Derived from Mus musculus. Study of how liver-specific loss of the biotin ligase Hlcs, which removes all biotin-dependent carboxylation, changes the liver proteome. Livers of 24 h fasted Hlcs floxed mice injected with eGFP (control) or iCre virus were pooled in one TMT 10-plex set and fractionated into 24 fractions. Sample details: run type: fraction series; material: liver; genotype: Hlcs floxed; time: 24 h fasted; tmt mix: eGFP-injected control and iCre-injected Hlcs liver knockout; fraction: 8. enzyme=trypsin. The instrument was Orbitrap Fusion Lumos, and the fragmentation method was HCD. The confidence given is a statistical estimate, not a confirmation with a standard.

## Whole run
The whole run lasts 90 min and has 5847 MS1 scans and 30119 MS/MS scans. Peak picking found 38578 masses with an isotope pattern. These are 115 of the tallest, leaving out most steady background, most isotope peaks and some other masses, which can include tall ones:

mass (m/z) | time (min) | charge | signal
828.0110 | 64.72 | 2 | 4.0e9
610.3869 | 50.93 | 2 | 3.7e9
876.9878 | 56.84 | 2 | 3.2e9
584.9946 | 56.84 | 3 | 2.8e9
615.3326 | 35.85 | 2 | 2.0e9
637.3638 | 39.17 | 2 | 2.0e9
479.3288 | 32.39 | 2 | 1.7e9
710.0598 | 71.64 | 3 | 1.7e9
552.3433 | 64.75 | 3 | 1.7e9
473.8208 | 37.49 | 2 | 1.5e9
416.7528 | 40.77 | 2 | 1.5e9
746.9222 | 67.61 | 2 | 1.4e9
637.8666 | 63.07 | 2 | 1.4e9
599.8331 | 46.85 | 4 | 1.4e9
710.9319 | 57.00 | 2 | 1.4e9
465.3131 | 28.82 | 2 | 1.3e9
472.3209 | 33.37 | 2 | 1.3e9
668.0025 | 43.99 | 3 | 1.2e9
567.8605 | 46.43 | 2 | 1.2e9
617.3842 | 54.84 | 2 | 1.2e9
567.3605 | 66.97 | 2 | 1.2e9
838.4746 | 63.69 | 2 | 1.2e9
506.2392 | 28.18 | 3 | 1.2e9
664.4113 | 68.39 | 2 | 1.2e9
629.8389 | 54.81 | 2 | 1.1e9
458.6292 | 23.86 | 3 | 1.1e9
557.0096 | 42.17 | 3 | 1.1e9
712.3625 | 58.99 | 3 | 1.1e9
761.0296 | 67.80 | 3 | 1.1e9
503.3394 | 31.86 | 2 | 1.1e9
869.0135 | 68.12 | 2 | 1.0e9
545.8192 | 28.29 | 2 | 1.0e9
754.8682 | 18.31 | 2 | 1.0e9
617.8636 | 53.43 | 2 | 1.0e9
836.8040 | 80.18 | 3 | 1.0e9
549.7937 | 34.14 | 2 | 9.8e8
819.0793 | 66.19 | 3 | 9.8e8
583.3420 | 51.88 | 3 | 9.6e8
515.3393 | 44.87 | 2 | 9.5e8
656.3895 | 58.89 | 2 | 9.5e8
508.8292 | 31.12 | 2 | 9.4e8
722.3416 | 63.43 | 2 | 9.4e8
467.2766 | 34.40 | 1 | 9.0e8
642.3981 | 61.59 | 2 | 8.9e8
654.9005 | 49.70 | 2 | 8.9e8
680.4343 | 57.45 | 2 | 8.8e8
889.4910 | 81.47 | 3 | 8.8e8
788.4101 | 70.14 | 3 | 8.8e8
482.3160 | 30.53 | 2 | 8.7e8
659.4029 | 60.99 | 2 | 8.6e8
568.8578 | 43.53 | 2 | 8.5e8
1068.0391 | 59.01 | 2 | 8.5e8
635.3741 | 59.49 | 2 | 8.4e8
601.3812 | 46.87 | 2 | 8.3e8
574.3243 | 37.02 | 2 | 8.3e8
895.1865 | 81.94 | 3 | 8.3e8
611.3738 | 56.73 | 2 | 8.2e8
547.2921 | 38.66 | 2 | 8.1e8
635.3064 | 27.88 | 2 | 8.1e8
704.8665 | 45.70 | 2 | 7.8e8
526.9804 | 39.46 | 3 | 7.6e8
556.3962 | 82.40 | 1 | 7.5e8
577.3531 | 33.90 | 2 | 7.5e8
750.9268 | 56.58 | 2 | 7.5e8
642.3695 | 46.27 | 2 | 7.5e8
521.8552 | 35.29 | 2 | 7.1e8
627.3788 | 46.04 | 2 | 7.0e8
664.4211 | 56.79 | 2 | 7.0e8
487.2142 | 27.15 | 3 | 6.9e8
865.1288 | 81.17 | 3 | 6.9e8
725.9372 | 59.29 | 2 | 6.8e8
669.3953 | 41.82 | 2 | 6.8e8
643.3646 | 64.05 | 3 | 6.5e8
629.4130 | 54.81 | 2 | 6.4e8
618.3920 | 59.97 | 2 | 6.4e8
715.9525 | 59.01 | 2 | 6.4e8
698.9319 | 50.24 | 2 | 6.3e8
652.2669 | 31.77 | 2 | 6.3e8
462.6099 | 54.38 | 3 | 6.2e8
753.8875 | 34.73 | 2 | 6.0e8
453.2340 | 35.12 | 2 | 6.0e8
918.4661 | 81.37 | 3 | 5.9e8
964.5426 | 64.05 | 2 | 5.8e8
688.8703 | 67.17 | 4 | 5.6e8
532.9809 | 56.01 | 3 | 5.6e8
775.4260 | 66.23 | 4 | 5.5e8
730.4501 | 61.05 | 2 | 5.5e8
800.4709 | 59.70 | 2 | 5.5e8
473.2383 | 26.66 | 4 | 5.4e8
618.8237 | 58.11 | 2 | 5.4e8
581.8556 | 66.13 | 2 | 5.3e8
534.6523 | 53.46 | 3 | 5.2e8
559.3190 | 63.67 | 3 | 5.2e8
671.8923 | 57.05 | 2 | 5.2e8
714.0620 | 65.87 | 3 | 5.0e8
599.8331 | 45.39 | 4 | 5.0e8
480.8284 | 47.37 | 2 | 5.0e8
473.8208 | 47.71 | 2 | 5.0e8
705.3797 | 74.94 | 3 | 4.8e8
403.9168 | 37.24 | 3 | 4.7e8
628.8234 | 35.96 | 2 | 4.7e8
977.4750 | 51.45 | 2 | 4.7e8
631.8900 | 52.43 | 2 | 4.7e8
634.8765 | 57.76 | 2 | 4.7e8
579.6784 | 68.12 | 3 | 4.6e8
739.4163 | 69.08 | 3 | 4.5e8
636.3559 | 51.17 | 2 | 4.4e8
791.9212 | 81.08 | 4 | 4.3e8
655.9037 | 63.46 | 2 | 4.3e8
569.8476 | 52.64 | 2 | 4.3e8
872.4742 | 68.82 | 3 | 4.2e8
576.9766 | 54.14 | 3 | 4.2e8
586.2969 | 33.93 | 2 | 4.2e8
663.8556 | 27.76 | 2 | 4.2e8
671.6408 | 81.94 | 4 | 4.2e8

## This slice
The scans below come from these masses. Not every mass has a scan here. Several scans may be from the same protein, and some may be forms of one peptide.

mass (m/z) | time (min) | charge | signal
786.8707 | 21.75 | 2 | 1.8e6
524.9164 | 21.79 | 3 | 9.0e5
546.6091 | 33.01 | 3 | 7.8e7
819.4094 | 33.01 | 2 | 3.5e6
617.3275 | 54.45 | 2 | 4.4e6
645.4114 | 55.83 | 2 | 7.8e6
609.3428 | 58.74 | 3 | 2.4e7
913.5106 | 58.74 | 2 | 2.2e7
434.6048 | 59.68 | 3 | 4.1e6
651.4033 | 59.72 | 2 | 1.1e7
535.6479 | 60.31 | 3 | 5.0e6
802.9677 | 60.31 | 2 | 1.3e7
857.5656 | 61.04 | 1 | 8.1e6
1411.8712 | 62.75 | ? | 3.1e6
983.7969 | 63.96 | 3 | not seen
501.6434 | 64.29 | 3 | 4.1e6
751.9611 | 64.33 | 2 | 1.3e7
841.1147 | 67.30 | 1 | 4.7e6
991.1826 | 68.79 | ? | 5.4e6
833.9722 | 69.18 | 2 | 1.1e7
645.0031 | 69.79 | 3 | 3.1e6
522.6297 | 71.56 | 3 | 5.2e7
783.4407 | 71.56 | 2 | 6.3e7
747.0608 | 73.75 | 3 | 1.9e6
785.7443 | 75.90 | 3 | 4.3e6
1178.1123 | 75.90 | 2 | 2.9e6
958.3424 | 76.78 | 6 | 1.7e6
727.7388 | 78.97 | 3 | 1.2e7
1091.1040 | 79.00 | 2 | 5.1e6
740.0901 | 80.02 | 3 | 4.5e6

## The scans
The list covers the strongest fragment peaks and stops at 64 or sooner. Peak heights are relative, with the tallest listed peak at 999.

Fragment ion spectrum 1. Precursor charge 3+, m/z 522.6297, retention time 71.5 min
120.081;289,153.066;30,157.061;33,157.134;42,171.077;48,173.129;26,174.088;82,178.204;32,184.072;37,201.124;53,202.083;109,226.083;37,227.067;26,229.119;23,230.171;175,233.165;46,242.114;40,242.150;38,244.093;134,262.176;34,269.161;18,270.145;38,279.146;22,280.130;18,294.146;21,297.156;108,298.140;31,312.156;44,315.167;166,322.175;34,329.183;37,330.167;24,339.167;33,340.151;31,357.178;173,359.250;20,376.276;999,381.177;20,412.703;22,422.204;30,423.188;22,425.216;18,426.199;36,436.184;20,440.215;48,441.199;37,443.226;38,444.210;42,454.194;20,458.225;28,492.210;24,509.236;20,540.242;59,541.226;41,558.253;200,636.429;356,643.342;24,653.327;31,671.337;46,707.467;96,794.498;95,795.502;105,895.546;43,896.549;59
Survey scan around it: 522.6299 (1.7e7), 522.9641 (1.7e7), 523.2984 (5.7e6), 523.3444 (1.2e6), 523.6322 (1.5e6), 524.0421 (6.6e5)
Best candidate: NSIQDITSALFK(tmt) [confident, 99%]
What each peak is:
120.081  imm(F)
173.129  int. SI-CO
174.088  a2
184.072  b2-H2O
201.124  int. SI
202.083  b2
229.119  int. DI
230.171  intact tag
242.150  int. IQ
244.093  int. QD
262.176  y2(2+)
297.156  b3-H2O
298.140  b3-NH3
312.156  int. DIT-H2O
315.167  b3
329.183  int. SIQ
330.167  int. DIT
357.178  int. IQD
359.250  y1-NH3
376.276  y1
425.216  b4-H2O
426.199  b4-NH3
443.226  b4
444.210  int. SIQD
458.225  int. QDIT
540.242  b5-H2O
541.226  b5-NH3
558.253  b5
636.429  y3
643.342  a6
653.327  b6-H2O
671.337  b6
707.467  y4
794.498  y5
895.546  y6

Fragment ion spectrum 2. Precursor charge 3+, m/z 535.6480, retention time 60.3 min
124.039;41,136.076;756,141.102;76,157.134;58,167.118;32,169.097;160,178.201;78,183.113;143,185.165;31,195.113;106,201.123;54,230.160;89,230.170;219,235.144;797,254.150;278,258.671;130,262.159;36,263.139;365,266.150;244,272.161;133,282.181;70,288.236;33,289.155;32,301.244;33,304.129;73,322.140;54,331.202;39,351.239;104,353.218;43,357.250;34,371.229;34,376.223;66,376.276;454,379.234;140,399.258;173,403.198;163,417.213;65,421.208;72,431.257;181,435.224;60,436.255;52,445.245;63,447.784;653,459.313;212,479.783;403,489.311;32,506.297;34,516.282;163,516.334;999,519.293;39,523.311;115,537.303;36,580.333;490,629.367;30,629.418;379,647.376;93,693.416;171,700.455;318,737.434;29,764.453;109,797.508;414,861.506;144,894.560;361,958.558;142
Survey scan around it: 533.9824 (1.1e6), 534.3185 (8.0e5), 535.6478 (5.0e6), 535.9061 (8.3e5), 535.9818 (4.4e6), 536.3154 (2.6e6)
Best candidate: YVISAIPPALGM(ox)K(tmt) [confident, 99%]
What each peak is:
136.076  imm(Y)
141.102  int. PA-CO
167.118  int. PP-CO
169.097  int. PA
183.113  int. IS-H2O
195.113  int. PP
201.123  int. IS
230.160  y2-CH4SO(2+)
230.170  intact tag
235.144  a2
254.150  int. ISA-H2O
262.159  y2(2+)
263.139  b2
266.150  int. PPA
272.161  int. ISA
282.181  int. AIP
371.229  int. VISA
376.223  b3
376.276  y1
379.234  int. AIPP
399.258  y6-CH4SO(2+)
431.257  y6(2+)
436.255  int. PPALG
445.245  b4-H2O
447.784  y7-CH4SO(2+)
459.313  y2-CH4SO
479.783  y7(2+)
516.282  b5-H2O
516.334  y3-CH4SO
523.311  y2
580.333  y3
629.367  b6-H2O
629.418  y4-CH4SO
647.376  b6
693.416  y4
700.455  y5-CH4SO
764.453  y5
797.508  y6-CH4SO
861.506  y6
894.560  y7-CH4SO
958.558  y7

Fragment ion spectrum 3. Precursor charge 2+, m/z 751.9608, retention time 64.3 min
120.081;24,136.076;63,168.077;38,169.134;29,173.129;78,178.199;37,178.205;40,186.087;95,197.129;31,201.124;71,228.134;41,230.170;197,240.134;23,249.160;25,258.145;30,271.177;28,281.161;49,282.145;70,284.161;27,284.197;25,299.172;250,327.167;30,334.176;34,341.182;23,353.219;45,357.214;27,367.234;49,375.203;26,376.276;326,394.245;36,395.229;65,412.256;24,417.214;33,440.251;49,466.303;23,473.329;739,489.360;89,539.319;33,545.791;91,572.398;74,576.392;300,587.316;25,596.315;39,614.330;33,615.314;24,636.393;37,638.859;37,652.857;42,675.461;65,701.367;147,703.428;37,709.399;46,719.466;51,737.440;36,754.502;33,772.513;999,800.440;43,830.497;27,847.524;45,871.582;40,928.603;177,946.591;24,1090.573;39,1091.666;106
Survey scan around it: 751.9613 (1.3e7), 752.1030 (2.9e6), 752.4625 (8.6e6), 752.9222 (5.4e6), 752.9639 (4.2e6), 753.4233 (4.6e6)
Best candidate: QGLLYGVPVSLK(tmt) [confident, 99%]
What each peak is:
136.076  imm(Y)
168.077  b2-H2O
169.134  int. VP-CO
173.129  int. SL-CO
186.087  b2
197.129  int. VP
201.124  int. SL
230.170  intact tag
271.177  a3
281.161  b3-H2O
282.145  b3-NH3
284.161  int. PVS
284.197  int. GLL
299.172  b3
334.176  int. LYG
353.219  int. GVPV
376.276  y1
394.245  b4-H2O
395.229  b4-NH3
412.256  b4
417.214  int. YGVP
489.360  y2
576.392  y3
614.330  b6-H2O
615.314  b6-NH3
675.461  y4
754.502  y5-H2O
772.513  y5
871.582  y6
928.603  y7
1091.666  y8

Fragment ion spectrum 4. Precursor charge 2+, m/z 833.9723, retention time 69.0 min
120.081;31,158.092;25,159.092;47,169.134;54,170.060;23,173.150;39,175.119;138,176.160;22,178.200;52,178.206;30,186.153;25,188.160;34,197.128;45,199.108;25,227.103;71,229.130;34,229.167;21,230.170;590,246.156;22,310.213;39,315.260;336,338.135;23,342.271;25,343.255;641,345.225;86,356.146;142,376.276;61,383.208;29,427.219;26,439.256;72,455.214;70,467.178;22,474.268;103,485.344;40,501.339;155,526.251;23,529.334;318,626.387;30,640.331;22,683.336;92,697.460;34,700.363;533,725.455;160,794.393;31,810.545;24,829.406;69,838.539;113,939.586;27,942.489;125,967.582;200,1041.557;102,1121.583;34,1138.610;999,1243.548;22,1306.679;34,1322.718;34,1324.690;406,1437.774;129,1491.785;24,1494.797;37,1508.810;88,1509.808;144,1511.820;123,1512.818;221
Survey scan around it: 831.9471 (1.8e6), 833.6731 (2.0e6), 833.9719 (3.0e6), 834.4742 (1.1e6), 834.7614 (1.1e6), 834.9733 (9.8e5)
Best candidate: (tmt)-LWPVLEPEEVAR [confident, 99%]
What each peak is:
158.092  y1-NH3
159.092  imm(W)
169.134  int. PV-CO
175.119  y1
197.128  int. PV
199.108  int. EP-CO
227.103  int. EP
229.130  y2-NH3
230.170  intact tag
246.156  y2
310.213  int. PVL
315.260  a1
338.135  int. EPE-H2O
343.255  b1
345.225  y3
356.146  int. EPE
383.208  int. WPV
439.256  int. PVLE
455.214  int. PEEV
474.268  y4
501.339  a2
526.251  int. PEEVA
529.334  b2
626.387  b3
683.336  y6-NH3
697.460  a4
700.363  y6
725.455  b4
810.545  a5
829.406  y7
838.539  b5
939.586  a6
942.489  y8
967.582  b6
1041.557  y9
1121.583  y10-NH3
1138.610  y10
1306.679  y11-H2O
1322.718  b9
1324.690  y11

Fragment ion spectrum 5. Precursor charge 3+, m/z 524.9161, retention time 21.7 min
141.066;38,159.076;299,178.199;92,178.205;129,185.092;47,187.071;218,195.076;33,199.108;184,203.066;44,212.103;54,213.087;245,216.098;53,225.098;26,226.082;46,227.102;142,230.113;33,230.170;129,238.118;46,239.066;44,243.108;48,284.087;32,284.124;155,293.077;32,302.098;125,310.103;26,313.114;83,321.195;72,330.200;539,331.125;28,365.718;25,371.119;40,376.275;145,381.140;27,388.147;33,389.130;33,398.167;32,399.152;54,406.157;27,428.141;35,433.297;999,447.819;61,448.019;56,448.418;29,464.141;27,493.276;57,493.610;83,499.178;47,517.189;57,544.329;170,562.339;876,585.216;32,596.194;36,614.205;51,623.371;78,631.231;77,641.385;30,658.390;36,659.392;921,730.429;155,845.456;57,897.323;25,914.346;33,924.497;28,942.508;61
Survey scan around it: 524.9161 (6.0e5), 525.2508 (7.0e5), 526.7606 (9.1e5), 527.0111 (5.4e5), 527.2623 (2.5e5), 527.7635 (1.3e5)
Best candidate: DADSQNPDAPEGK(tmt) [confident, 99%]
What each peak is:
159.076  a2
185.092  int. PD-CO
187.071  b2
199.108  int. PE-CO
203.066  int. DS
212.103  int. NP
213.087  int. PD
216.098  int. SQ
227.102  int. PE
230.170  intact tag
243.108  int. QN
284.087  b3-H2O
284.124  int. PDA
302.098  b3
313.114  int. DSQ-H2O
321.195  y4-H2O(2+)
330.200  y4(2+)
331.125  int. DSQ
365.718  y5(2+)
371.119  b4-H2O
376.275  y1
389.130  b4
398.167  int. NPDA
433.297  y2
499.178  b5-H2O
517.189  b5
544.329  y3-H2O
562.339  y3
614.205  b6-NH3
631.231  b6
641.385  y4-H2O
659.392  y4
730.429  y5
845.456  y6
897.323  b9-NH3
914.346  b9
924.497  y7-H2O
942.508  y7

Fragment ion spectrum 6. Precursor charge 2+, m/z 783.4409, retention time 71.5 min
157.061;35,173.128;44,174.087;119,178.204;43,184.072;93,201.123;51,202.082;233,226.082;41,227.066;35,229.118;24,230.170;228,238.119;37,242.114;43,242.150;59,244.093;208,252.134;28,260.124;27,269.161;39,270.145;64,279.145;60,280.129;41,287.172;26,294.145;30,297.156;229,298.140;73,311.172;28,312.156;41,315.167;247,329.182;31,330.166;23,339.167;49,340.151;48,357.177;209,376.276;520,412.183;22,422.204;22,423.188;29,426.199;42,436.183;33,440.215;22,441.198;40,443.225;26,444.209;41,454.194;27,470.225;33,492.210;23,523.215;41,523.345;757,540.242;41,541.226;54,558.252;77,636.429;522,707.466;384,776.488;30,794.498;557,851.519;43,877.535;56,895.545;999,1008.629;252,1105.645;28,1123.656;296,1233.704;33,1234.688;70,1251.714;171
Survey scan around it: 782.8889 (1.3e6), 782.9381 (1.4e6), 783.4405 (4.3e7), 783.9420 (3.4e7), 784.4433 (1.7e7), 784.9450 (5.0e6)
The same neutral mass as scan 1, in a different charge state and at about the same time. Recurring here: scan 1's b3, b4, b5, y1, y3, y4, y5 and y6.
Best candidate: NSIQDITSALFK(tmt) [confident, 99%]
What each peak is:
173.128  int. SI-CO
174.087  a2
184.072  b2-H2O
201.123  int. SI
202.082  b2
229.118  int. DI
230.170  intact tag
242.114  int. TSA-H2O
242.150  int. IQ
244.093  int. QD
260.124  int. TSA
287.172  a3
297.156  b3-H2O
298.140  b3-NH3
311.172  int. SIQ-H2O
312.156  int. DIT-H2O
315.167  b3
329.182  int. SIQ
330.166  int. DIT
357.177  int. IQD
376.276  y1
426.199  b4-NH3
443.225  b4
444.209  int. SIQD
523.345  y2
540.242  b5-H2O
541.226  b5-NH3
558.252  b5
636.429  y3
707.466  y4
776.488  y5-H2O
794.498  y5
877.535  y6-H2O
895.545  y6
1008.629  y7
1105.645  y8-H2O
1123.656  y8
1233.704  y9-H2O
1234.688  y9-NH3
1251.714  y9

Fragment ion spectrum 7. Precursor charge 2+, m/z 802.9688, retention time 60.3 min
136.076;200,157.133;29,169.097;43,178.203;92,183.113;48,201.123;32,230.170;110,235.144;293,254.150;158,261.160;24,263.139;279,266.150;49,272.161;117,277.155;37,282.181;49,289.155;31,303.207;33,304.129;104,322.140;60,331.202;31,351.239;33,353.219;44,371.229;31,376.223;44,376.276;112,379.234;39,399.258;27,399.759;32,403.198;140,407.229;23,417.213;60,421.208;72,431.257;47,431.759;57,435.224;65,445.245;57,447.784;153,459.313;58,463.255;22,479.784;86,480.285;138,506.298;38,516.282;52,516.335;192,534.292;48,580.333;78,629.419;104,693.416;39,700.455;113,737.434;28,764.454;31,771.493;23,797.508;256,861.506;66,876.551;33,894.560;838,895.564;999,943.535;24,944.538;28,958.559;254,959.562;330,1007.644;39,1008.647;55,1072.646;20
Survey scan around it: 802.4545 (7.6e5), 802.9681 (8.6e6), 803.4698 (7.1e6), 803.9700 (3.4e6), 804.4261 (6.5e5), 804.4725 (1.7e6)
Same neutral mass as scan 2, in a different charge state and at about the same time. Shared peaks include scan 2's y1, y3, y4, y5, y6, y6(2+), y7 and y7(2+).
Best candidate: YVISAIPPALGM(ox)K(tmt) [confident, 99%]
What each peak is:
136.076  imm(Y)
230.170  intact tag
235.144  a2
254.150  int. ISA-H2O
263.139  b2
266.150  int. PPA
272.161  int. ISA
282.181  int. AIP
371.229  int. VISA
376.223  b3
376.276  y1
379.234  int. AIPP
399.258  y6-CH4SO(2+)
431.257  y6(2+)
445.245  b4-H2O
447.784  y7-CH4SO(2+)
459.313  y2-CH4SO
463.255  b4
479.784  y7(2+)
506.298  a5
516.282  b5-H2O
516.335  y3-CH4SO
534.292  b5
580.333  y3
629.419  y4-CH4SO
693.416  y4
700.455  y5-CH4SO
764.454  y5
797.508  y6-CH4SO
861.506  y6
894.560  y7-CH4SO
958.559  y7
1007.644  y8-CH4SO

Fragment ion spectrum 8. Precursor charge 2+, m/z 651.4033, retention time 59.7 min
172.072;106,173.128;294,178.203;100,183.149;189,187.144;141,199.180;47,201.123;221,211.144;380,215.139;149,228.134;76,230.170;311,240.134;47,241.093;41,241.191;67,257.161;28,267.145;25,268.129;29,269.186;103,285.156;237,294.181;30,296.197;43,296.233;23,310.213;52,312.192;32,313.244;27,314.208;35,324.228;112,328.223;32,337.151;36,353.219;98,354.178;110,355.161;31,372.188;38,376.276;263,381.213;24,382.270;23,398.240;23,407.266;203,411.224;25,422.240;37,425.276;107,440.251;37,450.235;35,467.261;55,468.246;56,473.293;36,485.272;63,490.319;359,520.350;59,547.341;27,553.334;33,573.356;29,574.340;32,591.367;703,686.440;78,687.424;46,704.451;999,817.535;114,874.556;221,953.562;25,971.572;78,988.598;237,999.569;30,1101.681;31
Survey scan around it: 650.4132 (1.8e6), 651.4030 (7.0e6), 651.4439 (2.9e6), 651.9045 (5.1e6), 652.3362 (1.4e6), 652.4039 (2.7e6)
Best candidate: SLINGILTNK(tmt) [confident, 99%]
What each peak is:
172.072  int. NG
173.128  a2
187.144  int. LT-CO
201.123  b2
215.139  int. LT
228.134  int. IN
230.170  intact tag
285.156  int. ING
296.197  b3-H2O
310.213  int. ILT-H2O
314.208  b3
328.223  int. ILT
376.276  y1
398.240  int. LING
411.224  b4-NH3
467.261  b5-H2O
468.246  b5-NH3
473.293  y2-NH3
485.272  b5
490.319  y2
573.356  y3-H2O
574.340  y3-NH3
591.367  y3
686.440  y4-H2O
687.424  y4-NH3
704.451  y4
817.535  y5
874.556  y6
971.572  y7-NH3
988.598  y7
1101.681  y8

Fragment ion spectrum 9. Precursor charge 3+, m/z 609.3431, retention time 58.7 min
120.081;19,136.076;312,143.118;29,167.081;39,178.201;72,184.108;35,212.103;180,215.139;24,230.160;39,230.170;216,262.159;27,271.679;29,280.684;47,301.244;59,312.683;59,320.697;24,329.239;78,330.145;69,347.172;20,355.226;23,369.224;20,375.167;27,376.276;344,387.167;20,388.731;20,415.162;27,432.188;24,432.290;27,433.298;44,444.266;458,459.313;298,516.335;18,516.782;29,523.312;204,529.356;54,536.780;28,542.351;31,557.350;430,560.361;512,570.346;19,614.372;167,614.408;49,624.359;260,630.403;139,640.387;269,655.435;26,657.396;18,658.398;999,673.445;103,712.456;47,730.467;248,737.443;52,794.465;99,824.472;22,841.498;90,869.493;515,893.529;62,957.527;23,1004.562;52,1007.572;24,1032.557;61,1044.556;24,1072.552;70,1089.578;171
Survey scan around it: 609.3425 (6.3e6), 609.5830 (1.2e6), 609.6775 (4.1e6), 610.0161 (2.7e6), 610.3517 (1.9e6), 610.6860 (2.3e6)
Best candidate: (tmt)-VDLTPNYGLTM(ox)K(tmt) [confident, 99%]
What each peak is:
136.076  imm(Y)
184.108  int. PN-CO
212.103  int. PN
215.139  int. LT
230.160  y2-CH4SO(2+)
230.170  intact tag
262.159  y2(2+)
280.684  y3-CH4SO(2+)
301.244  a1
312.683  y3(2+)
329.239  b1
369.224  y4(2+)
375.167  int. PNY
376.276  y1
388.731  y5-H2O(2+)
432.188  int. PNYG
444.266  b2
459.313  y2-CH4SO
523.312  y2
529.356  a3
557.350  b3
560.361  y3-CH4SO
624.359  y3
630.403  a4
640.387  b4-H2O
658.398  b4
673.445  y4-CH4SO
730.467  y5-CH4SO
737.443  y4
794.465  y5
841.498  a6
869.493  b6
893.529  y6-CH4SO
957.527  y6
1004.562  a7
1007.572  y7-CH4SO
1032.557  b7
1072.552  b8-NH3
1089.578  b8

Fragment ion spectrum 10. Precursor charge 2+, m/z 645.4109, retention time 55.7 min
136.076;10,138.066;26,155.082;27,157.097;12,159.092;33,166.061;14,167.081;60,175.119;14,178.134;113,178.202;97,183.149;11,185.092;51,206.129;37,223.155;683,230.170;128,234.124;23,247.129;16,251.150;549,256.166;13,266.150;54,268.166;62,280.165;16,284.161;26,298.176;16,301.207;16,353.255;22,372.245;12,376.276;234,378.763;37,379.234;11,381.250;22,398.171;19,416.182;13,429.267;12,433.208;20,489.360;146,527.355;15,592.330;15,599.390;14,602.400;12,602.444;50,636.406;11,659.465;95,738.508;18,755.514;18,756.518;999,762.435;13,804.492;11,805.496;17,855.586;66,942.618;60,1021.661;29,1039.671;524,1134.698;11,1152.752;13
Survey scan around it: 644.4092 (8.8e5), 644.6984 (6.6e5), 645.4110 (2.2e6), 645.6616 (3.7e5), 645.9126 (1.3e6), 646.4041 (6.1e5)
Best candidate: HLPSVPGLLK(tmt) [confident, 99%]
What each peak is:
155.082  int. PG
157.097  int. PS-CO
167.081  int. PS-H2O
185.092  int. PS
223.155  a2
230.170  intact tag
251.150  b2
266.150  int. PSV-H2O
268.166  int. PGL
280.165  int. LPS-H2O
284.161  int. PSV
298.176  int. LPS
376.276  y1
378.763  y5(2+)
381.250  int. PGLL
489.360  y2
602.444  y3
636.406  precursor-H2O(2+)
659.465  y4
756.518  y5
855.586  y6
942.618  y7
1021.661  y8-H2O
1039.671  y8
1152.752  y9

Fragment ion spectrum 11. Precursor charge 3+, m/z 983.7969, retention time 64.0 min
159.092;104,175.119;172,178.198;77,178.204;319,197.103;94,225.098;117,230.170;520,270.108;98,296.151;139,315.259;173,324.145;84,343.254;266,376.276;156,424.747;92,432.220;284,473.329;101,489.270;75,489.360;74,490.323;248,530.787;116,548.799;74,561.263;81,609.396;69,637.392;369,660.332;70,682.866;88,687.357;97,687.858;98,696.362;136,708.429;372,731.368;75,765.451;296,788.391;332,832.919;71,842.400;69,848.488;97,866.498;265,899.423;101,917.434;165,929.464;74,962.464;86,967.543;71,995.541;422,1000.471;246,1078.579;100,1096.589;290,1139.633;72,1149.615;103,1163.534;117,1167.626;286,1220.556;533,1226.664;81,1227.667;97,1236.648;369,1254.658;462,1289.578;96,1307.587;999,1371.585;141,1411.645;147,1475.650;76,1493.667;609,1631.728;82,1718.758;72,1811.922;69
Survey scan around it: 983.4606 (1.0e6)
Best candidate: (tmt)-IFFAGTETASHWSGYM(ox)EGAVEAGER via the M+1 peak [confident, 99%]
What each peak is:
159.092  imm(W)
175.119  y1
197.103  int. SH-CO
225.098  int. SH
230.170  intact tag
296.151  int. HW-CO
315.259  a1
324.145  int. HW
343.254  b1
432.220  y4
490.323  b2
561.263  y5
609.396  a3
637.392  b3
660.332  y6
687.357  b11-H2O(2+)
687.858  b11-H2O(2+) M+1
696.362  b11(2+)
708.429  b4
731.368  y7
765.451  b5
788.391  y8
832.919  b13(2+)
848.488  b6-H2O
866.498  b6
899.423  y9-H2O
917.434  y9
967.543  a7
995.541  b7
1000.471  y10-CH4SO
1078.579  b8-H2O
1096.589  b8
1139.633  a9
1149.615  b9-H2O
1163.534  y11-CH4SO
1167.626  b9
1220.556  y12-CH4SO
1226.664  a10
1227.667  a10 M+1
1236.648  b10-H2O
1254.658  b10
1307.587  y13-CH4SO
1371.585  y13
1493.667  y14-CH4SO

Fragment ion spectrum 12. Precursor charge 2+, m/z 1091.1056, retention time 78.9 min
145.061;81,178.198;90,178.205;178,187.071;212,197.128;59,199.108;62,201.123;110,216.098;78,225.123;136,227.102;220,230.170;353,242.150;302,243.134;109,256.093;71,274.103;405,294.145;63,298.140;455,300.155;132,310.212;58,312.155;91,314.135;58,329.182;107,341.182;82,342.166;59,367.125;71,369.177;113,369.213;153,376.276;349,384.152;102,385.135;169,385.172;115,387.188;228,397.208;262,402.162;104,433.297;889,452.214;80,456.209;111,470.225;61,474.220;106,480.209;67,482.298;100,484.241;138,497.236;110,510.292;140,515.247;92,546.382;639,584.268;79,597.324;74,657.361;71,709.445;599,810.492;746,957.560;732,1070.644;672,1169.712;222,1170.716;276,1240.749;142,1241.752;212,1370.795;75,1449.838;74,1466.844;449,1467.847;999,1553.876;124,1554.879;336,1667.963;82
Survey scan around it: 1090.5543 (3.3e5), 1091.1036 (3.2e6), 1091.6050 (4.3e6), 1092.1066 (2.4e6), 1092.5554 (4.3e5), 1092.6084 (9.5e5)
Best candidate: LQSGELSPEAVLFTYLGK(tmt) [confident, 99%]
What each peak is:
145.061  int. SG
187.071  int. GE
199.108  int. PE-CO
201.123  int. LS
216.098  int. QS
225.123  b2-NH3
227.102  int. PE
230.170  intact tag
242.150  b2
243.134  int. EL
256.093  int. SGE-H2O
274.103  int. SGE
298.140  int. PEA
300.155  int. GEL
312.155  b3-NH3
314.135  int. SPE
329.182  b3
369.177  b4-NH3
376.276  y1
385.172  int. SPEA
387.188  int. SGEL
397.208  int. PEAV
402.162  int. QSGE
433.297  y2
497.236  b5-H2O
510.292  int. PEAVL
515.247  b5
546.382  y3
657.361  int. PEAVLF
709.445  y4
810.492  y5
957.560  y6
1070.644  y7
1169.712  y8
1170.716  y8 M+1
1240.749  y9
1241.752  y9 M+1
1466.844  y11
1553.876  y12

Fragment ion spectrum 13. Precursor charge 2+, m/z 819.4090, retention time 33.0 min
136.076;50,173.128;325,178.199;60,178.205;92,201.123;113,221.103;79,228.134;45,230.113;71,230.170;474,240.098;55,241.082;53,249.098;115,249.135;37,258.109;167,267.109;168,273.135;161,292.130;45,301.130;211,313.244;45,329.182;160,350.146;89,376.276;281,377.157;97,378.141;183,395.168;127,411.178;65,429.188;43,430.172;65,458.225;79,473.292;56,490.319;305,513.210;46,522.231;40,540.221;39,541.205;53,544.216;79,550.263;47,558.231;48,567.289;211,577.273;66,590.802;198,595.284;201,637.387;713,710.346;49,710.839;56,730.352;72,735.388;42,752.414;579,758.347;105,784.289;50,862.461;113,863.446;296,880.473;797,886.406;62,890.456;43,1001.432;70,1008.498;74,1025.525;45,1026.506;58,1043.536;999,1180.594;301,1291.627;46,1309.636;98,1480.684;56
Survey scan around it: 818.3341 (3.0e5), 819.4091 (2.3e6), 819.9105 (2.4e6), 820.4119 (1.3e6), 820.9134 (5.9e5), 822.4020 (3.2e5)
Best candidate: TVQEHYQDFNK(tmt) [confident, 99%]
What each peak is:
136.076  imm(Y)
173.128  a2
201.123  b2
228.134  int. VQ
230.113  int. QE-CO
230.170  intact tag
240.098  int. QE-H2O
249.098  int. EH-H2O
258.109  int. QE
267.109  int. EH
273.135  int. HY-CO
292.130  int. YQ
301.130  int. HY
329.182  b3
376.276  y1
377.157  int. QEH-H2O
395.168  int. QEH
429.188  int. HYQ
430.172  int. EHY
458.225  b4
473.292  y2-NH3
490.319  y2
544.216  int. HYQD
558.231  int. QEHY
567.289  a5
577.273  b5-H2O
590.802  y7(2+)
595.284  b5
637.387  y3
710.346  y9-H2O(2+)
710.839  y9-NH3(2+)
730.352  a6
735.388  y4-NH3
752.414  y4
758.347  b6
862.461  y5-H2O
863.446  y5-NH3
880.473  y5
886.406  b7
1001.432  b8
1025.525  y6-H2O
1026.506  y6-NH3
1043.536  y6
1180.594  y7
1291.627  y8-H2O
1309.636  y8

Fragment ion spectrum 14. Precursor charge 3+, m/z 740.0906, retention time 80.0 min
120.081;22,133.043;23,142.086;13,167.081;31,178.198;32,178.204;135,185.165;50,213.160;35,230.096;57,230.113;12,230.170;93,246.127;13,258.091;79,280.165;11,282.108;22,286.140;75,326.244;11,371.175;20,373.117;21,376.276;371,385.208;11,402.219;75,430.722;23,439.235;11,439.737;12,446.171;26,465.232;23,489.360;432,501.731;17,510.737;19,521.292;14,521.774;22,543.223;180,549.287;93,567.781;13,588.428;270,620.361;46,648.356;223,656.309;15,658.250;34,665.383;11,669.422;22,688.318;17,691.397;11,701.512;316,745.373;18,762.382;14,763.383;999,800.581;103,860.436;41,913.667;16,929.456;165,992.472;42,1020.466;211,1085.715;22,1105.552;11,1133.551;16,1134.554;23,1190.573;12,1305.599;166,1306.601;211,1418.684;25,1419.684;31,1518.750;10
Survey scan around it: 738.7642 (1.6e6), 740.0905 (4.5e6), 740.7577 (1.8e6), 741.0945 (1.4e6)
Best candidate: (tmt)-GDFVDPC(cam)LGDLVLVLK(tmt) [confident, 99%]
What each peak is:
120.081  imm(F)
133.043  imm(C(cam))
185.165  int. LV-CO
213.160  int. LV
230.096  int. PC(cam)-CO
230.170  intact tag
258.091  int. PC(cam)
286.140  int. LGD
326.244  int. LVL
371.175  int. PC(cam)L
373.117  int. DPC(cam)
376.276  y1
385.208  int. GDLV
402.219  b2
446.171  int. C(cam)LGD
489.360  y2
521.292  a3
543.223  int. PC(cam)LGD
549.287  b3
588.428  y3
620.361  a4
648.356  b4
656.309  int. PC(cam)LGDL
701.512  y4
745.373  b5-H2O
763.383  b5
800.581  y5
860.436  b6
913.667  y6
992.472  a7
1020.466  b7
1085.715  y8
1105.552  a8
1133.551  b8
1134.554  b8 M+1
1190.573  b9
1305.599  b10
1306.601  b10 M+1
1418.684  b11
1419.684  b11 M+1

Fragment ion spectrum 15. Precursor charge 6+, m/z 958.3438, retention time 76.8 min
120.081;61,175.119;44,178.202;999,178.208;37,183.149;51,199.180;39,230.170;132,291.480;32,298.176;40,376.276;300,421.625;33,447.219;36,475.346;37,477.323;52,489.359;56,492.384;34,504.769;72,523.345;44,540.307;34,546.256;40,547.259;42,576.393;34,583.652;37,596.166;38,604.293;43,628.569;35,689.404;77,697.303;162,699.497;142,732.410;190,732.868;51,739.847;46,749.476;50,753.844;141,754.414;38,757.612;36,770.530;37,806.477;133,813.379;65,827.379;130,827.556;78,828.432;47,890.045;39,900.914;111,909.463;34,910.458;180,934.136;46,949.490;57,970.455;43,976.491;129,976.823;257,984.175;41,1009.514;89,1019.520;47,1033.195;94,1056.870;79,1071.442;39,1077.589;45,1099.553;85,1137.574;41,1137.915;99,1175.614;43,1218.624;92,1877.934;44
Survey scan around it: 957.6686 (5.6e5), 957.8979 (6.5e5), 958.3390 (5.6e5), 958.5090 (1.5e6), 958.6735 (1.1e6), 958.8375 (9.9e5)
Best candidate: no peptide assigned

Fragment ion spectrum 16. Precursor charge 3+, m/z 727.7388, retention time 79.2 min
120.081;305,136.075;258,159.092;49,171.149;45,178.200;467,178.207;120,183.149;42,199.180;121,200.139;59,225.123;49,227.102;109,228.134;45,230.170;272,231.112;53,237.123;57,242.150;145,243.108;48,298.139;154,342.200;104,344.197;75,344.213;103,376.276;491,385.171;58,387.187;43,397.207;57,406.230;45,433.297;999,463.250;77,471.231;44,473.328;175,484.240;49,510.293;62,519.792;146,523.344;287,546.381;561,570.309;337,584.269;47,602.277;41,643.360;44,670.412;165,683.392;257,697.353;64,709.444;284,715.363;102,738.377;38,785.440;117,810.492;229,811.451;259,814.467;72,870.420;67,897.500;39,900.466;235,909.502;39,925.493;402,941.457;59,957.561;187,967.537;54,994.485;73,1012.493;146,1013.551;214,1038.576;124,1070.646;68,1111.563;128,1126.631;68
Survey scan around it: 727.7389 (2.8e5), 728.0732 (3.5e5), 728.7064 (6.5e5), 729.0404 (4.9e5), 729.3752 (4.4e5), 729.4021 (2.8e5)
The same neutral mass as scan 12, at another charge and at about the same time. Shared peaks include scan 12's b2, y1, y2, y3, y4, y5, y6 and y7.
Best candidate: LQSGELSPEAVLFTYLGK(tmt) [fairly confident, 95%] / LQSGESLPEAVLFTYLGK(tmt) [doubtful, 5%]
What each peak is, taking the likeliest candidate:
120.081  imm(F)
136.075  imm(Y)
225.123  b2-NH3
227.102  int. PE
230.170  intact tag
242.150  b2
298.139  int. PEA
376.276  y1
385.171  int. SPEA
387.187  int. SGEL
397.207  int. PEAV
433.297  y2
510.293  int. PEAVL
546.381  y3
697.353  b7-H2O
709.444  y4
715.363  b7
810.492  y5
941.457  b9
957.561  y6
994.485  b10-H2O
1012.493  b10
1070.646  y7
1111.563  b11

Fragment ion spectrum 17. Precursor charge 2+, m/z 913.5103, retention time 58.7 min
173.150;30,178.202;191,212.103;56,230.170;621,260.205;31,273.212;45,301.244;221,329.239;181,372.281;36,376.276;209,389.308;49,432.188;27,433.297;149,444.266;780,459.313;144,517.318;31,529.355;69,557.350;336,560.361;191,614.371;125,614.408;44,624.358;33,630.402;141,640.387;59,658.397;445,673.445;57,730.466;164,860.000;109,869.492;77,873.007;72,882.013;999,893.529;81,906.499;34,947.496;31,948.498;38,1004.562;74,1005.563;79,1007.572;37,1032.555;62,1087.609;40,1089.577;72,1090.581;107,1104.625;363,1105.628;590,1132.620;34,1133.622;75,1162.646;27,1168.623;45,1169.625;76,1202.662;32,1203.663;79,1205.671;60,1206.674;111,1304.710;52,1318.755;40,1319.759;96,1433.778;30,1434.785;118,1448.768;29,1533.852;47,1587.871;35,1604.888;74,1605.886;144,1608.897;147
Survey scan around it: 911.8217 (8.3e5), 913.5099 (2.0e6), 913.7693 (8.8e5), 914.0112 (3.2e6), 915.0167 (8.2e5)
The same neutral mass as scan 9, at another charge and at about the same time. The peaks in common include scan 9's b2, b3, b4, b6, b7, b8, y1 and y3.
Best candidate: (tmt)-VDLTPNYGLTM(ox)K(tmt) [confident, 99%]
What each peak is:
230.170  intact tag
301.244  a1
329.239  b1
376.276  y1
432.188  int. PNYG
444.266  b2
459.313  y2-CH4SO
529.355  a3
557.350  b3
560.361  y3-CH4SO
624.358  y3
630.402  a4
640.387  b4-H2O
658.397  b4
673.445  y4-CH4SO
730.466  y5-CH4SO
869.492  b6
893.529  y6-CH4SO
1004.562  a7
1005.563  a7 M+1
1007.572  y7-CH4SO
1032.555  b7
1089.577  b8
1104.625  y8-CH4SO
1168.623  y8
1202.662  b9
1205.671  y9-CH4SO
1318.755  y10-CH4SO
1433.778  y11-CH4SO

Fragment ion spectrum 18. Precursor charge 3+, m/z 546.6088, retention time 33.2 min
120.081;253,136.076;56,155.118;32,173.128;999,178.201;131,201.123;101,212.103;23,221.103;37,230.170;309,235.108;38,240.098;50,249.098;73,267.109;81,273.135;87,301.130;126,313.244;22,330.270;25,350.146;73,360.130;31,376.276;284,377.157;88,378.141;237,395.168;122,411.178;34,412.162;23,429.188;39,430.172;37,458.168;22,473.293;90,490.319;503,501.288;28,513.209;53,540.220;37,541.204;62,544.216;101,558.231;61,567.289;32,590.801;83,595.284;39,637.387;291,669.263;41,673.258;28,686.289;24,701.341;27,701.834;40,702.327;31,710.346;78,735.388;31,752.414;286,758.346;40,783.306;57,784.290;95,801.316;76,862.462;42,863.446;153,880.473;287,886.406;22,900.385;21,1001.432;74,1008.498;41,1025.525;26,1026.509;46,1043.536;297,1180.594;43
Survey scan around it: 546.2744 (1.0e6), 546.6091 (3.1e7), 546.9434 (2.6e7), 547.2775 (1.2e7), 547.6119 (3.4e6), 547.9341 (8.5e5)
Same neutral mass as scan 13, at another charge and at about the same time. The peaks in common include scan 13's y1, y2, y3, y4, y5, y6, y7 and y7(2+).
Best candidate: TVQEHYQDFNK(tmt) [confident, 99%]
What each peak is:
120.081  imm(F)
136.076  imm(Y)
173.128  a2
201.123  b2
230.170  intact tag
249.098  int. EH-H2O
267.109  int. EH
273.135  int. HY-CO
301.130  int. HY
376.276  y1
377.157  int. QEH-H2O
395.168  int. QEH
412.162  int. EHY-H2O
429.188  int. HYQ
430.172  int. EHY
473.293  y2-NH3
490.319  y2
544.216  int. HYQD
558.231  int. QEHY
567.289  a5
590.801  y7(2+)
595.284  b5
637.387  y3
710.346  y9-H2O(2+)
735.388  y4-NH3
752.414  y4
758.346  b6
862.462  y5-H2O
863.446  y5-NH3
880.473  y5
886.406  b7
1001.432  b8
1025.525  y6-H2O
1026.509  y6-NH3
1043.536  y6
1180.594  y7

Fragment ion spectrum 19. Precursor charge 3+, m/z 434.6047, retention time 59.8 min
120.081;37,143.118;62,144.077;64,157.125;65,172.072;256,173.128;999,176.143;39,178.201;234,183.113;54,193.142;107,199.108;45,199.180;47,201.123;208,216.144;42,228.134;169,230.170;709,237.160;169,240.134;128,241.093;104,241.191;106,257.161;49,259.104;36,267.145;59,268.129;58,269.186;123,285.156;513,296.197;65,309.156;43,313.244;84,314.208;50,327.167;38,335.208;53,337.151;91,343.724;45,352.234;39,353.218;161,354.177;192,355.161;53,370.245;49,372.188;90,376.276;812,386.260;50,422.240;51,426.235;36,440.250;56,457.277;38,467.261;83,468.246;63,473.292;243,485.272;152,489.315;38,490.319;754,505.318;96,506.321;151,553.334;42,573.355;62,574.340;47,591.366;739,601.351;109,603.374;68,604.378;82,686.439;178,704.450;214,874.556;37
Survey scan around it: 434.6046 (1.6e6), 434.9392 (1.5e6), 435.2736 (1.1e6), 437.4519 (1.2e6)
Same neutral mass as scan 8, in a different charge state and at about the same time. Shared peaks include scan 8's b2, b3, b5, y1, y2, y3, y4 and y6.
Best candidate: SLINGILTNK(tmt) [confident, 99%]
What each peak is:
144.077  int. NG-CO
172.072  int. NG
173.128  a2
183.113  b2-H2O
201.123  b2
228.134  int. IN
230.170  intact tag
285.156  int. ING
296.197  b3-H2O
314.208  b3
343.724  y4-H2O(2+)
376.276  y1
457.277  a5
467.261  b5-H2O
468.246  b5-NH3
473.292  y2-NH3
485.272  b5
490.319  y2
573.355  y3-H2O
574.340  y3-NH3
591.366  y3
686.439  y4-H2O
704.450  y4
874.556  y6

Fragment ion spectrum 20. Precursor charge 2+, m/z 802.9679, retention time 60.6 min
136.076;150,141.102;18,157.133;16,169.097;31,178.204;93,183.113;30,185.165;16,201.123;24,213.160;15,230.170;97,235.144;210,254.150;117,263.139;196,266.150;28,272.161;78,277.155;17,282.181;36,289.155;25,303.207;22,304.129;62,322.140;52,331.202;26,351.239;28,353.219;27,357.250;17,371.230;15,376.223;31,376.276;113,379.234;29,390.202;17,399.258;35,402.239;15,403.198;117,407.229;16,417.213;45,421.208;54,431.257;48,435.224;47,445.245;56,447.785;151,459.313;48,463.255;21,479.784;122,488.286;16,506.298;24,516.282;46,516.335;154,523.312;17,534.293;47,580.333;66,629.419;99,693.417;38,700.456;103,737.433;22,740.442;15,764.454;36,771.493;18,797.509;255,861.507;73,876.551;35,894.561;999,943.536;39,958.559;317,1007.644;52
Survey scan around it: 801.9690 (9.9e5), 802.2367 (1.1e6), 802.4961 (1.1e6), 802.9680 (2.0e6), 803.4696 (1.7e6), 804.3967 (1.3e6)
The same neutral mass as scan 2, at another charge and at about the same time. The peaks in common include scan 2's y2, y3, y4, y5, y6, y6(2+), y7 and y7(2+).
Best candidate: YVISAIPPALGM(ox)K(tmt) [confident, 99%]
What each peak is:
136.076  imm(Y)
230.170  intact tag
235.144  a2
254.150  int. ISA-H2O
263.139  b2
266.150  int. PPA
272.161  int. ISA
282.181  int. AIP
371.230  int. VISA
376.223  b3
376.276  y1
379.234  int. AIPP
399.258  y6-CH4SO(2+)
431.257  y6(2+)
445.245  b4-H2O
447.785  y7-CH4SO(2+)
459.313  y2-CH4SO
463.255  b4
479.784  y7(2+)
506.298  a5
516.282  b5-H2O
516.335  y3-CH4SO
523.312  y2
534.293  b5
580.333  y3
629.419  y4-CH4SO
693.417  y4
700.456  y5-CH4SO
764.454  y5
797.509  y6-CH4SO
861.507  y6
894.561  y7-CH4SO
958.559  y7
1007.644  y8-CH4SO

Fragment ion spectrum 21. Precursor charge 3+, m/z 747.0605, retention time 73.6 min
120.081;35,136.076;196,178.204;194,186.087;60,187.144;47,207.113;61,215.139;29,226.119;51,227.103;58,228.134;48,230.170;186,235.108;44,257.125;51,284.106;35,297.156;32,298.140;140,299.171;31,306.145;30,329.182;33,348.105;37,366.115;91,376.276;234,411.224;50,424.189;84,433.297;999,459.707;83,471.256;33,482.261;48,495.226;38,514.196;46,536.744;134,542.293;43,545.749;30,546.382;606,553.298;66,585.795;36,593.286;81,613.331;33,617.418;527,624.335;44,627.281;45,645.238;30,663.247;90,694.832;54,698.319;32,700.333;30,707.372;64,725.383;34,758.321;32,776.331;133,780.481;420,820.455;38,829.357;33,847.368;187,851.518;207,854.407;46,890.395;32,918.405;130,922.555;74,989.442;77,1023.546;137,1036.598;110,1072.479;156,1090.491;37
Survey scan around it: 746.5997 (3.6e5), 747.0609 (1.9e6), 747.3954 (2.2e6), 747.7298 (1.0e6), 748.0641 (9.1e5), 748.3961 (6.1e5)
Best candidate: M(ox)SMPEALAAATINAAYALGK(tmt) [leaning, 65%] / MSM(ox)PEALAAATINAAYALGK(tmt) [doubtful, 35%]
What each peak is, taking the likeliest candidate:
136.076  imm(Y)
186.087  int. NA
187.144  int. TI-CO
207.113  int. AY-CO
215.139  int. TI
227.103  int. PE
228.134  int. IN
230.170  intact tag
235.108  int. AY
257.125  int. NAA
298.140  int. PEA
299.171  int. INA
306.145  int. AAY
329.182  int. TIN
348.105  b3-H2O
366.115  b3
376.276  y1
411.224  int. PEAL
433.297  y2
482.261  int. PEALA
546.382  y3
553.298  int. PEALAA
617.418  y4
645.238  b6-H2O
663.247  b6
758.321  b7-H2O
776.331  b7
780.481  y5
829.357  b8-H2O
847.368  b8
851.518  y6
854.407  b9-CH4SO
918.405  b9
922.555  y7
989.442  b10
1036.598  y8
1072.479  b11-H2O
1090.491  b11

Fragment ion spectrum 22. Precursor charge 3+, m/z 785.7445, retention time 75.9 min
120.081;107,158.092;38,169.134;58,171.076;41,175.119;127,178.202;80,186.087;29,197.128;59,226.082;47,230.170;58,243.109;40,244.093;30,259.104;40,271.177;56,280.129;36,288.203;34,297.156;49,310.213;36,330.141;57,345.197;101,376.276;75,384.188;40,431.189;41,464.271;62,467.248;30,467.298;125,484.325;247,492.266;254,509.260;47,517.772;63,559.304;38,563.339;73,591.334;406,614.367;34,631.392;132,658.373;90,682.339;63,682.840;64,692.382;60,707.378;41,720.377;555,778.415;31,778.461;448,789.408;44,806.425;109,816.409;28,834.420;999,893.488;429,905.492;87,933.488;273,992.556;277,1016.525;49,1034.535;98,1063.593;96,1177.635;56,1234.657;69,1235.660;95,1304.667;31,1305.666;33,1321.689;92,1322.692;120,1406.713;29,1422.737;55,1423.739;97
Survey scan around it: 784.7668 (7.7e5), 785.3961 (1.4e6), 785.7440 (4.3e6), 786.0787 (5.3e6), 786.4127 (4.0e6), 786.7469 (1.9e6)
Best candidate: (tmt)-DFVENVTSGNAVDFFPVLR [confident, 99%]
What each peak is:
120.081  imm(F)
158.092  y1-NH3
169.134  int. PV-CO
175.119  y1
186.087  int. NA
197.128  int. PV
226.082  int. EN-H2O
230.170  intact tag
243.109  int. GNA
244.093  int. EN
259.104  int. SGN
271.177  y2-NH3
288.203  y2
310.213  int. PVL
330.141  int. SGNA
345.197  b1
464.271  a2
467.298  y4-NH3
484.325  y4
492.266  b2
563.339  a3
591.334  b3
614.367  y5-NH3
631.392  y5
692.382  a4
720.377  b4
778.461  y6
806.425  a5
816.409  b5-H2O
834.420  b5
893.488  y7
905.492  a6
933.488  b6
992.556  y8
1016.525  b7-H2O
1034.535  b7
1063.593  y9
1177.635  y10
1234.657  y11
1235.660  y11 M+1
1304.667  y12-NH3
1305.666  y12-NH3 M+1
1321.689  y12
1322.692  y12 M+1
1422.737  y13
Likely also present: (tmt)-AGSNVMQTFTFYASEDK(tmt), 3+, precursor 785.40. Ions: y1 376.276, b4 559.304, b5 658.373, y4 707.378, y5 778.415, b6 789.408

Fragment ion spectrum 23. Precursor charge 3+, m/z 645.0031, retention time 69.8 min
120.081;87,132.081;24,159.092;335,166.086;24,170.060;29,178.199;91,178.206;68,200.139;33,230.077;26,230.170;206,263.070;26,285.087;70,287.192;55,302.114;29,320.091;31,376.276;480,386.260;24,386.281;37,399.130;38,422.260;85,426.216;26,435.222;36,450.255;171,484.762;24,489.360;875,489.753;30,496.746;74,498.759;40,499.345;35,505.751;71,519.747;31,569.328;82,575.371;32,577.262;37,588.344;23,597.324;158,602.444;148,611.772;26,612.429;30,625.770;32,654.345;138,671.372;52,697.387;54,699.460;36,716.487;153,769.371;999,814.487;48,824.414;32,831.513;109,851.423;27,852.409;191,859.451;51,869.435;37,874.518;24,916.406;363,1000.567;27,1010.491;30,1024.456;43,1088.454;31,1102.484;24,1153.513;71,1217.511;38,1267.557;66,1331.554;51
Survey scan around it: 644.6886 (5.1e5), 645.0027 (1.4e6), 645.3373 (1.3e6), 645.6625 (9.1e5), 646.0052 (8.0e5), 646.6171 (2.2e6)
Best candidate: (tmt)-GYFGDM(ox)WDNILK(tmt) [confident, 99%]
What each peak is:
120.081  imm(F)
159.092  imm(W)
230.077  int. DN
230.170  intact tag
263.070  int. DM(ox)
287.192  b1
302.114  int. WD
320.091  int. GDM(ox)
376.276  y1
422.260  a2
450.255  b2
489.360  y2
569.328  a3
597.324  b3
602.444  y3
654.345  b4
699.460  y4-NH3
716.487  y4
769.371  b5
814.487  y5-NH3
831.513  y5
852.409  b6-CH4SO
916.406  b6
1000.567  y6-NH3
1102.484  b7
1153.513  b8-CH4SO
1217.511  b8
1267.557  b9-CH4SO
1331.554  b9

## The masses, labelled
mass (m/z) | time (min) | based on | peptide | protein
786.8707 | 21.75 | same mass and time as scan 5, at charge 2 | DADSQNPDAPEGK(tmt) | Copa
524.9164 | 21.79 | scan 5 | DADSQNPDAPEGK(tmt) | Copa
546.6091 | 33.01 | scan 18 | TVQEHYQDFNK(tmt) | Cyp1a2
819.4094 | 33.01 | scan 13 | TVQEHYQDFNK(tmt) | Cyp1a2
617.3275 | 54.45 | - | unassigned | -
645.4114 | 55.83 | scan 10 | HLPSVPGLLK(tmt) | Maob
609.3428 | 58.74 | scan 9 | (tmt)-VDLTPNYGLTM(ox)K(tmt) | Cyp1a2
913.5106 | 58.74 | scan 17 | (tmt)-VDLTPNYGLTM(ox)K(tmt) | Cyp1a2
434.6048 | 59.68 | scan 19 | SLINGILTNK(tmt) | Hsd17b13
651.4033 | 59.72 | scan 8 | SLINGILTNK(tmt) | Hsd17b13
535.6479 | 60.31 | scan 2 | YVISAIPPALGM(ox)K(tmt) | Maob
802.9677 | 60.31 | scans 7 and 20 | YVISAIPPALGM(ox)K(tmt) | Maob
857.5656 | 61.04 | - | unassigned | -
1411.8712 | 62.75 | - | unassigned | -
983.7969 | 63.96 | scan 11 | (tmt)-IFFAGTETASHWSGYM(ox)EGAVEAGER via the M+1 peak | Maob
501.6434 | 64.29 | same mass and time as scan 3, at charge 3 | QGLLYGVPVSLK(tmt) | Faah
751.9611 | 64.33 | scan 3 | QGLLYGVPVSLK(tmt) | Faah
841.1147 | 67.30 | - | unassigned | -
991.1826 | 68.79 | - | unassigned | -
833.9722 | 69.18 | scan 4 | (tmt)-LWPVLEPEEVAR | Hsd17b13
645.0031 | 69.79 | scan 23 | (tmt)-GYFGDM(ox)WDNILK(tmt) | Faah
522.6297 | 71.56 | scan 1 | NSIQDITSALFK(tmt) | Cyp1a2
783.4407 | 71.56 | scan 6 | NSIQDITSALFK(tmt) | Cyp1a2
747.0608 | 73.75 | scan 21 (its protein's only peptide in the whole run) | M(ox)SMPEALAAATINAAYALGK(tmt) (site uncertain) | Amdhd1 (rests on one peptide)
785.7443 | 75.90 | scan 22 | (tmt)-DFVENVTSGNAVDFFPVLR | Cyp1a2
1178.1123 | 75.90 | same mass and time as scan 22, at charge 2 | (tmt)-DFVENVTSGNAVDFFPVLR | Cyp1a2
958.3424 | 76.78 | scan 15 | unassigned | -
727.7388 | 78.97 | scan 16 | LQSGELSPEAVLFTYLGK(tmt) | Faah
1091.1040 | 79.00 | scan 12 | LQSGELSPEAVLFTYLGK(tmt) | Faah
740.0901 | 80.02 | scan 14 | (tmt)-GDFVDPC(cam)LGDLVLVLK(tmt) | Faah

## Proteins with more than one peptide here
- Scans 1, 6, 9, 13, 17, 18 and 22: 4 peptides of Cytochrome P450 1A2 (Cyp1a2, P00186). These scans cover residues 224-242, 266-288 and 487-498 of its 513 residues.
- Scans 2, 7, 10, 11 and 20: 3 peptides of Amine oxidase [flavin-containing] B (Maob, Q8BW75). These scans cover residues 259-271, 421-445 and 485-494 of its 520 residues.
- Scans 3, 12, 14, 16 and 23: 4 peptides of Fatty-acid amide hydrolase 1 (Faah, O08914). These scans cover residues 86-103, 131-142, 394-409 and 525-536 of its 579 residues.
- Scans 4, 8 and 19: 2 peptides of 17-beta-hydroxysteroid dehydrogenase 13 (Hsd17b13, Q8VCR2). These scans cover residues 233-254 of its 304 residues.